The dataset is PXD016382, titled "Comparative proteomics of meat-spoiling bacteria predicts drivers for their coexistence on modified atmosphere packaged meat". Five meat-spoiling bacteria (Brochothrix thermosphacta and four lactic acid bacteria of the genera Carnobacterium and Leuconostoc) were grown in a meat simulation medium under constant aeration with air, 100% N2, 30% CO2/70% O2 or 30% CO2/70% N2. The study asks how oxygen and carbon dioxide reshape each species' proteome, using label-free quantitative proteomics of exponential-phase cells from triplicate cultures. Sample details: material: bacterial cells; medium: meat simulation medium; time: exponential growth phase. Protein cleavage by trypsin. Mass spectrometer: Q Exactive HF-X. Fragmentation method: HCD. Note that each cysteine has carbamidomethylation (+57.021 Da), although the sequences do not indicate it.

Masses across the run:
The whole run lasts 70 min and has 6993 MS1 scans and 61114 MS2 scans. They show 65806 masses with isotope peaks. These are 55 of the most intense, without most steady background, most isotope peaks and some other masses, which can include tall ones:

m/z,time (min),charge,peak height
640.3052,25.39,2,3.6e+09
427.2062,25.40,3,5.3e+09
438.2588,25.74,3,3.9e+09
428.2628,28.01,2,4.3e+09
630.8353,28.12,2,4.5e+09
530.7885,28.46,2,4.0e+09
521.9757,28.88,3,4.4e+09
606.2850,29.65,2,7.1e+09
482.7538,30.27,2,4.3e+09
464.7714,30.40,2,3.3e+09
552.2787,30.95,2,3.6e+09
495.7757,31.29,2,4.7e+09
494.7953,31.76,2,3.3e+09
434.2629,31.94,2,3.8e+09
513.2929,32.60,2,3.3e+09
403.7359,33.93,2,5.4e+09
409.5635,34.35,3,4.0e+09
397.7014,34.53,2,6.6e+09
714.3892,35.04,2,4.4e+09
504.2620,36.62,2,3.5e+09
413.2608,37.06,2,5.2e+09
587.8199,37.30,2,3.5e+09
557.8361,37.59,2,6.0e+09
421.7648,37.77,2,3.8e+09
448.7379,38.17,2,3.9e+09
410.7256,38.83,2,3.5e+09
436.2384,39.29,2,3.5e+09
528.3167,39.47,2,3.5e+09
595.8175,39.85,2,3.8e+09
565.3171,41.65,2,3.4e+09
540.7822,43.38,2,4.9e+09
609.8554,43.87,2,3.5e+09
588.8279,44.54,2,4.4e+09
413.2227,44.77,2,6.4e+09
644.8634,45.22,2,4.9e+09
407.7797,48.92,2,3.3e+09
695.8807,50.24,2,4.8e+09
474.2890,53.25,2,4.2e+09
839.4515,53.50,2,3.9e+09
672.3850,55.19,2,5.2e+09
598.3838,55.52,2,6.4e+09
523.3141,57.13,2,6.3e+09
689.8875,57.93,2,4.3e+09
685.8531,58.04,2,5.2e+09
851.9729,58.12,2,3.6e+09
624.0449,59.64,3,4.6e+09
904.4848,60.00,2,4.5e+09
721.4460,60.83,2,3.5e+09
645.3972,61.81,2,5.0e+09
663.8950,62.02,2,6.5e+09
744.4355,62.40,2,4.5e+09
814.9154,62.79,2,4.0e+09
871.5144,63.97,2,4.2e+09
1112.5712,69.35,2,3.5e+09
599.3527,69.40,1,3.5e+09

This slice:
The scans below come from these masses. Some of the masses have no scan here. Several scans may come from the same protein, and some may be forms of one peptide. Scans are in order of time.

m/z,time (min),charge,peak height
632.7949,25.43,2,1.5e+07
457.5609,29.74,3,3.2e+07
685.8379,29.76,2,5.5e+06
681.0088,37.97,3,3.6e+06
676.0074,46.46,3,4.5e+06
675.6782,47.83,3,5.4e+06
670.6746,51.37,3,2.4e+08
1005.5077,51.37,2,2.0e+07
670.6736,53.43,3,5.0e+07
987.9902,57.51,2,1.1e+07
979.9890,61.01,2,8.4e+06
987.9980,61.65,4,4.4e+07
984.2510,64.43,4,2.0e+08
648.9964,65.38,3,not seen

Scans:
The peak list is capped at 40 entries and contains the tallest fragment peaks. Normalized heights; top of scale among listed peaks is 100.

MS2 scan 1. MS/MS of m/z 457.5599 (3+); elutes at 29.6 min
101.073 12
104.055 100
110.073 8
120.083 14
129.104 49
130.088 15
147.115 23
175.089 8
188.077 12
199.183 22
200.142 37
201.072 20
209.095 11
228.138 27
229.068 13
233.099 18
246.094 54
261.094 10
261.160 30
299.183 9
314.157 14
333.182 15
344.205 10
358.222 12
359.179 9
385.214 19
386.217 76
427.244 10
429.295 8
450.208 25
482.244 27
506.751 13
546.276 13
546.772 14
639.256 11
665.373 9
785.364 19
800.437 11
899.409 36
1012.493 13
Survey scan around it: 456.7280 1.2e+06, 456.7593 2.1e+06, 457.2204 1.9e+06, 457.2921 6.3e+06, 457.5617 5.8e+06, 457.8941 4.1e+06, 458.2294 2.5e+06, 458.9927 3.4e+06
Fragment assignments: 104.055 imm. M | 110.073 imm. H | 129.104 y1-H2O | 130.088 y1-NH3 | 147.115 y1 | 200.142 int NI-CO | 228.138 int NI | 229.068 b2-NH3 | 246.094 b2 | 261.160 y2 | 359.179 b3 | 450.208 y9++ | 506.751 y10++ | 785.364 y8 | 899.409 y9 | 1012.493 y10
Peptide call: MNIINGGSHADNK
ID confidence: almost certain
Protein: Enolase (eno, A0A2R7ZY60)

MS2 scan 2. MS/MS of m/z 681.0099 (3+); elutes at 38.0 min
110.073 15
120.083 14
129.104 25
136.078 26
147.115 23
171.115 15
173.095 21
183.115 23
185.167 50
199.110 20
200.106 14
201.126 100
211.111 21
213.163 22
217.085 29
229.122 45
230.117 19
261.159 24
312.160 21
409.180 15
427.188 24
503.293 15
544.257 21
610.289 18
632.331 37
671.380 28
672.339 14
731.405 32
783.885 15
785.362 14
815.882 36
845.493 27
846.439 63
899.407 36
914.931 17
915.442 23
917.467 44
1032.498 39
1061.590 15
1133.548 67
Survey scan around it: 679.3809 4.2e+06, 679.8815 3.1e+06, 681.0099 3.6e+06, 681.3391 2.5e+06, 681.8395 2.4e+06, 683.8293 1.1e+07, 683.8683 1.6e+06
Relative to scan 1, the neutral mass is about 670.35 Da heavier. The peaks in common include scan 1's y1, y2, y8 and y9.
Fragment assignments: 110.073 imm. H | 129.104 y1-H2O | 147.115 y1 | 185.167 a2 | 213.163 b2 | 261.159 y2 | 610.289 y17+++ | 783.885 y15-CH4SO++ | 785.362 y8 | 815.882 y15++ | 899.407 y9 | 914.931 y17++
Peptide call: VLPTPM(ox)M(ox)NIINGGSHADNK
ID confidence: highly likely
Protein: Enolase (eno, A0A2R7ZY60)

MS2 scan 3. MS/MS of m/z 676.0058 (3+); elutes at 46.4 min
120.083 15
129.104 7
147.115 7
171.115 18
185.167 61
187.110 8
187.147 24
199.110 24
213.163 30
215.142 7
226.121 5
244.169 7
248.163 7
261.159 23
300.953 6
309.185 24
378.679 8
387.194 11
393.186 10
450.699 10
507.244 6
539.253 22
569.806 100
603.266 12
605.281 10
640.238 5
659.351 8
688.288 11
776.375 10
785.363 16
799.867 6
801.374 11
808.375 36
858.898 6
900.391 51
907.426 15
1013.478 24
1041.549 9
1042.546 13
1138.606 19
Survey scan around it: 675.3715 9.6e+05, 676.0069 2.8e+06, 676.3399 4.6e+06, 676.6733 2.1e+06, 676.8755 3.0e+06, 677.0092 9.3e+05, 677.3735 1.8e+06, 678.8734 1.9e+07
Fragment assignments: 129.104 y1-H2O | 147.115 y1 | 171.115 int PT-CO | 185.167 a2 | 199.110 int PT | 213.163 b2 | 261.159 y2 | 393.186 y8++ | 450.699 y9++ | 507.244 y10++ | 688.288 int PTPMM(ox)N | 776.375 y15-CH4SO++ | 785.363 y8 | 799.867 y15-NH3++ | 808.375 y15++ | 858.898 y16++ | 900.391 y9 | 907.426 y17++ | 1013.478 y10
Peptide call: VLPTPMM(ox)NIIN(deam)GGSHADNK
ID confidence: about even
Not ruled out: VLPTPM(ox)MNIIN(deam)GGSHADNK - about even
Protein: Enolase (eno, A0A2R7ZY60)

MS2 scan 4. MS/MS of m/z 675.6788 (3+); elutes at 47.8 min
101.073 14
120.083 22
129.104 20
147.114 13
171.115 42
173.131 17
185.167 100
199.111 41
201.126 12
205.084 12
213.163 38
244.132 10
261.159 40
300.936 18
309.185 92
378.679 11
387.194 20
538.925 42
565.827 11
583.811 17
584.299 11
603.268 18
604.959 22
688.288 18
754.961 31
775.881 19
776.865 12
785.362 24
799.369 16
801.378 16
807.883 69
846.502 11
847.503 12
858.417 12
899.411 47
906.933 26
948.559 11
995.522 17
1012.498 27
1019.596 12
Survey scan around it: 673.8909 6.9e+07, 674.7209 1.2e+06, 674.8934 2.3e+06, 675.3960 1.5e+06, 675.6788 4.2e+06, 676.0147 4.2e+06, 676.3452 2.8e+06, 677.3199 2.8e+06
Fragment assignments: 129.104 y1-H2O | 147.114 y1 | 171.115 int PT-CO | 185.167 a2 | 199.111 int PT | 213.163 b2 | 244.132 y2-NH3 | 261.159 y2 | 603.268 int PMM(ox)NI | 604.959 y17+++ | 688.288 int PTPMM(ox)N | 775.881 y15-CH4SO++ | 785.362 y8 | 799.369 y15-NH3++ | 807.883 y15++ | 858.417 y16++ | 899.411 y9 | 906.933 y17++ | 995.522 b9-H2O | 1012.498 y10
Peptide call: VLPTPMM(ox)NIINGGSHADNK
ID confidence: about even
Not ruled out: VLPTPM(ox)MNIINGGSHADNK - about even
Protein: Enolase (eno, A0A2R7ZY60)

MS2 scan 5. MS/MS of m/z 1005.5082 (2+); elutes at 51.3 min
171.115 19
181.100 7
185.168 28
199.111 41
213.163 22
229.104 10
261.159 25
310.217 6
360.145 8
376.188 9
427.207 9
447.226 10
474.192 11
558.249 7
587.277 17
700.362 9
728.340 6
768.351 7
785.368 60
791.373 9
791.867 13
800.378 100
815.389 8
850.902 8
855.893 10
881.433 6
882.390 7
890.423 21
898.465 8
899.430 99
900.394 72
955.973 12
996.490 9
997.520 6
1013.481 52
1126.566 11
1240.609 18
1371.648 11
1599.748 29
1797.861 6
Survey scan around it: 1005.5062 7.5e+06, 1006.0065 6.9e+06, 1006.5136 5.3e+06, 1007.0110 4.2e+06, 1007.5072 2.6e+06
Against scan 2, the neutral mass is about 31.01 Da lighter. The peaks in common include that scan's b2, y2 and y8. Moved by the same mass, divided by the ion's charge: scan 2's y15++ to 800.378, y17++ to 899.430.
Fragment assignments: 171.115 int PT-CO | 181.100 int PT-H2O | 185.168 a2 | 199.111 int PT | 213.163 b2 | 229.104 int PM | 261.159 y2 | 310.217 b3 | 360.145 int PMM | 376.188 y3 | 427.207 int PTPM | 447.226 y4 | 474.192 int PMMN | 558.249 int PTPMM | 587.277 int PMMNI | 700.362 int PMMNII | 728.340 y7 | 785.368 y8 | 791.373 y15-H2O++ | 791.867 y15-NH3++ | 800.378 y15++ | 850.902 y16++ | 882.390 y9-H2O | 890.423 y17-H2O++ | 899.430 y17++ | 900.394 y9 | 955.973 y18++ | 1013.481 y10 | 1126.566 y11 | 1240.609 y12 | 1371.648 y13 | 1599.748 y15 | 1797.861 y17
Peptide call: VLPTPMMNIIN(deam)GGSHADNK
ID confidence: almost certain
Protein: Enolase (eno, A0A2R7ZY60)

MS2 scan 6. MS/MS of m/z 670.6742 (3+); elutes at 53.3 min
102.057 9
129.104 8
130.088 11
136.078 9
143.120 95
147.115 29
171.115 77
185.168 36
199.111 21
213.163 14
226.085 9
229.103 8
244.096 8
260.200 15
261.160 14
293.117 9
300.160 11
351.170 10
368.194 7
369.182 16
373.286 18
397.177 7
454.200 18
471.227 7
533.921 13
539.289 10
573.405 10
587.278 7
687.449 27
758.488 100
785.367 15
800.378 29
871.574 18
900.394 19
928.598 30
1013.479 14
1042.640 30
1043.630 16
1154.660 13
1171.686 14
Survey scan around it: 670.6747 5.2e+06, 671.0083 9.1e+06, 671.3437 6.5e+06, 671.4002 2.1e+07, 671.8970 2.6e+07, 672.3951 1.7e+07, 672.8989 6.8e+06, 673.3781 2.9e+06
The same neutral mass as scan 5, at another charge, but 2 min later. The peaks in common include that scan's b2, y2, y8, y9, y10 and y15++.
Fragment assignments: 129.104 y1-H2O | 130.088 y1-NH3 | 147.115 y1 | 185.168 a2 | 213.163 b2 | 261.160 y2 | 587.278 int PMMNI | 785.367 y8 | 800.378 y15++ | 900.394 y9 | 1013.479 y10
Peptide call: VLPTPMMNIIN(deam)GGSHADNK
ID confidence: highly likely
Protein: Enolase (eno, A0A2R7ZY60)

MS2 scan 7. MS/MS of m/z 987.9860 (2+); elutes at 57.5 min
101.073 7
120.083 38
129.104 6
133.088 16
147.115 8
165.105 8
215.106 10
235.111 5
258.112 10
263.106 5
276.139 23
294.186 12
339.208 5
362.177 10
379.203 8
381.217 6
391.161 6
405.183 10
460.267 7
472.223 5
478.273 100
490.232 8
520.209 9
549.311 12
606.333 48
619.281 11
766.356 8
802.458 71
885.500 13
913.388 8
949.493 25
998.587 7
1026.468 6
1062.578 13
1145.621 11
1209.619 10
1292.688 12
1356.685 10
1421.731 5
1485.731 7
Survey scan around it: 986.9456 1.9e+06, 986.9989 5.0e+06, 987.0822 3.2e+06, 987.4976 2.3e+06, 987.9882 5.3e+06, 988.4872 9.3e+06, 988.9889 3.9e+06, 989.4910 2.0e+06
Fragment assignments: 101.073 imm. Q | 120.083 imm. F | 129.104 y1-H2O | 147.115 y1 | 215.106 b2 | 235.111 int SF | 258.112 int QE | 263.106 int DF | 276.139 int FQ | 294.186 y2 | 362.177 b3 | 381.217 y3 | 405.183 int FQE | 460.267 y4-H2O | 472.223 b4-H2O | 478.273 y4 | 490.232 b4 | 520.209 int DFQE | 549.311 y5 | 606.333 y6 | 619.281 b5 | 766.356 b6 | 802.458 y8 | 885.500 y9-CH4SO | 913.388 b7 | 949.493 y9 | 998.587 y10-CH4SO | 1026.468 b8 | 1062.578 y10 | 1145.621 y11-CH4SO | 1209.619 y11 | 1292.688 y12-CH4SO | 1356.685 y12 | 1421.731 y13-CH4SO | 1485.731 y13
Peptide call: VDFQEFM(ox)IM(ox)PVGAPSFK
ID confidence: almost certain
Protein: Enolase (eno, A0A2R7ZY60)

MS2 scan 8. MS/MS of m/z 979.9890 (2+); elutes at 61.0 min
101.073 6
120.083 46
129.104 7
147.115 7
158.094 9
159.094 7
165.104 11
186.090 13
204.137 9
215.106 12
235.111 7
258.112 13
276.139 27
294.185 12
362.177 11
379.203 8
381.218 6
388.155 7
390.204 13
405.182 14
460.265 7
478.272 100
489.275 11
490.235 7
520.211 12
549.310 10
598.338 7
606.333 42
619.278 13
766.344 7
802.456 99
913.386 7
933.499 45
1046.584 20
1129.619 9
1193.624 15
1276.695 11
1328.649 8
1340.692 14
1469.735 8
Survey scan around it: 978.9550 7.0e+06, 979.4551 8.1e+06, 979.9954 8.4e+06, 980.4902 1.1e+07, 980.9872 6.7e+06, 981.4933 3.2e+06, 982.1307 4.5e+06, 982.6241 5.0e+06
Relative to scan 7, the neutral mass is about 15.99 Da lighter. Recurring here: that scan's b7, y1, y2, y3, y4, y5, y6 and y8. Shifted by that mass: that scan's y9 to 933.499, y10 to 1046.584, y11 to 1193.624, y12 to 1340.692, y13 to 1469.735.
Fragment assignments: 101.073 imm. Q | 120.083 imm. F | 129.104 y1-H2O | 147.115 y1 | 215.106 b2 | 235.111 int SF | 258.112 int QE | 276.139 int FQ | 294.185 y2 | 362.177 b3 | 381.218 y3 | 405.182 int FQE | 460.265 y4-H2O | 478.272 y4 | 490.235 b4 | 520.211 int DFQE | 549.310 y5 | 606.333 y6 | 619.278 b5 | 766.344 b6 | 802.456 y8 | 913.386 b7 | 933.499 y9 | 1046.584 y10 | 1129.619 y11-CH4SO | 1193.624 y11 | 1276.695 y12-CH4SO | 1340.692 y12 | 1469.735 y13
Peptide call: VDFQEFM(ox)IMPVGAPSFK
ID confidence: almost certain
Protein: Enolase (eno, A0A2R7ZY60)

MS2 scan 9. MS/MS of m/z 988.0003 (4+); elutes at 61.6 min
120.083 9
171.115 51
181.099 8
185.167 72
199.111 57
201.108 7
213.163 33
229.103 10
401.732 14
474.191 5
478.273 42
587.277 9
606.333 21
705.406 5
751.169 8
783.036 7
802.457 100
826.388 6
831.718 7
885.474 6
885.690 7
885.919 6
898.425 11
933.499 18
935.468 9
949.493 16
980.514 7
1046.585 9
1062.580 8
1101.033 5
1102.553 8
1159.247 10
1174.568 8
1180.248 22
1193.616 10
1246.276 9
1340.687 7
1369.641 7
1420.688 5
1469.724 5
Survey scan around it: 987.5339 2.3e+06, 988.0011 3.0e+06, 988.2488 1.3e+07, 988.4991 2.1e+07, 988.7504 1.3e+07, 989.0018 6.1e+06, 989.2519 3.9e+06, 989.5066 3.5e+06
Fragment assignments: 120.083 imm. F | 171.115 int PT-CO | 181.099 int PT-H2O | 185.167 a2 | 199.111 int PT | 201.108 int PM-CO | 213.163 b2 | 229.103 int PM | 401.732 y8++ | 474.191 int PMMN | 478.273 y4 | 587.277 int PMMNI | 606.333 y6 | 705.406 y7 | 802.457 y8 | 933.499 y9 | 980.514 b9-NH3 | 1046.585 y10 | 1180.248 y32+++ | 1193.616 y11 | 1246.276 y34+++ | 1340.687 y12
Peptide call: VLPTPMMNIINGGSHADNKVDFQEFM(ox)IMPVGAPSFK
ID confidence: about even
Not ruled out: VLPTPMMNIINGGSHADNKVDFQEFMIM(ox)PVGAPSFK - about even
Protein: Enolase (eno, A0A2R7ZY60)

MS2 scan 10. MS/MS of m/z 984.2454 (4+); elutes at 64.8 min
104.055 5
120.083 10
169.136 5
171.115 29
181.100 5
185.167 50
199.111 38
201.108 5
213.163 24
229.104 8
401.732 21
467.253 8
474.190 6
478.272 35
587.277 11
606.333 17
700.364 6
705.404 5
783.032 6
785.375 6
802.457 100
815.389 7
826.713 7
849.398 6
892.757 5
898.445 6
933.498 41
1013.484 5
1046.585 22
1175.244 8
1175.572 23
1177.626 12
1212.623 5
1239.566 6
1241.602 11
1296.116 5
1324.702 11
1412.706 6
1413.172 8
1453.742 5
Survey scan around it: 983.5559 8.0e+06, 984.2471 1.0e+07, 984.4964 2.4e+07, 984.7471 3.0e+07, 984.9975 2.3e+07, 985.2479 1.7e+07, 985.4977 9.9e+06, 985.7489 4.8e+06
Fragment assignments: 104.055 imm. M | 120.083 imm. F | 171.115 int PT-CO | 181.100 int PT-H2O | 185.167 a2 | 199.111 int PT | 201.108 int PM-CO | 213.163 b2 | 229.104 int PM | 401.732 y8++ | 467.253 y9++ | 474.190 int PMMN | 478.272 y4 | 587.277 int PMMNI | 606.333 y6 | 700.364 int PMMNII | 705.404 y7 | 802.457 y8 | 933.498 y9 | 1046.585 y10 | 1175.244 y32+++ | 1175.572 y32+++ isotope | 1177.626 y11 | 1324.702 y12 | 1453.742 y13
Peptide call: VLPTPMMNIIN(deam)GGSHADNKVDFQEFMIMPVGAPSFK
ID confidence: about even
Not ruled out: VLPTPMMN(deam)IINGGSHADNKVDFQEFMIMPVGAPSFK - less likely; VLPTPMMNIINGGSHADN(deam)KVDFQEFMIMPVGAPSFK - less likely
Protein: Enolase (eno, A0A2R7ZY60), if the peptide is right

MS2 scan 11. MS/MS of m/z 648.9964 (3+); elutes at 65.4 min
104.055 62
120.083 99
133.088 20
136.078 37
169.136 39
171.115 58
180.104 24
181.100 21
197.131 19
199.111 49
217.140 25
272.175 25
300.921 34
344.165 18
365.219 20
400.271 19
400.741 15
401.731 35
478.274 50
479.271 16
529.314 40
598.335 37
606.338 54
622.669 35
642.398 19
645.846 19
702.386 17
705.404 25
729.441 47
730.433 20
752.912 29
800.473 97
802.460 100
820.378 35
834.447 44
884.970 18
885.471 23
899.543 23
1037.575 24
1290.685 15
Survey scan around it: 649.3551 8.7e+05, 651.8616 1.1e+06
Fragment assignments: no assignments
Peptide call: no confident match

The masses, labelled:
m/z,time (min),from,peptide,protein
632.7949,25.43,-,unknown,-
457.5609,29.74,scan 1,MNIINGGSHADNK,eno
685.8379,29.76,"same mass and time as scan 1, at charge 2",MNIINGGSHADNK,eno
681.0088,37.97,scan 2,VLPTPM(ox)M(ox)NIINGGSHADNK,eno
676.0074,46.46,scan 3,VLPTPMM(ox)NIIN(deam)GGSHADNK (site uncertain),eno
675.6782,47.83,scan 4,VLPTPMM(ox)NIINGGSHADNK (site uncertain),eno
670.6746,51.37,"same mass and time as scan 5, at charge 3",VLPTPMMNIIN(deam)GGSHADNK,eno
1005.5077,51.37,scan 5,VLPTPMMNIIN(deam)GGSHADNK,eno
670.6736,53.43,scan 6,VLPTPMMNIIN(deam)GGSHADNK,eno
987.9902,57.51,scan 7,VDFQEFM(ox)IM(ox)PVGAPSFK,eno
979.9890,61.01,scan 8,VDFQEFM(ox)IMPVGAPSFK,eno
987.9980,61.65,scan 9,VLPTPMMNIINGGSHADNKVDFQEFM(ox)IMPVGAPSFK (site uncertain),eno
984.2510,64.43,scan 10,VLPTPMMNIIN(deam)GGSHADNKVDFQEFMIMPVGAPSFK (only a guess),"eno, if the peptide is right"
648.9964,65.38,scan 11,unknown,-

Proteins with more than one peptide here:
- Scans 1, 2, 3, 4, 5, 6, 7, 8 and 9: 4 peptides of Enolase (eno, A0A2R7ZY60). These scans cover residues 141-176 of its 431 residues. Scan 10 may belong here too.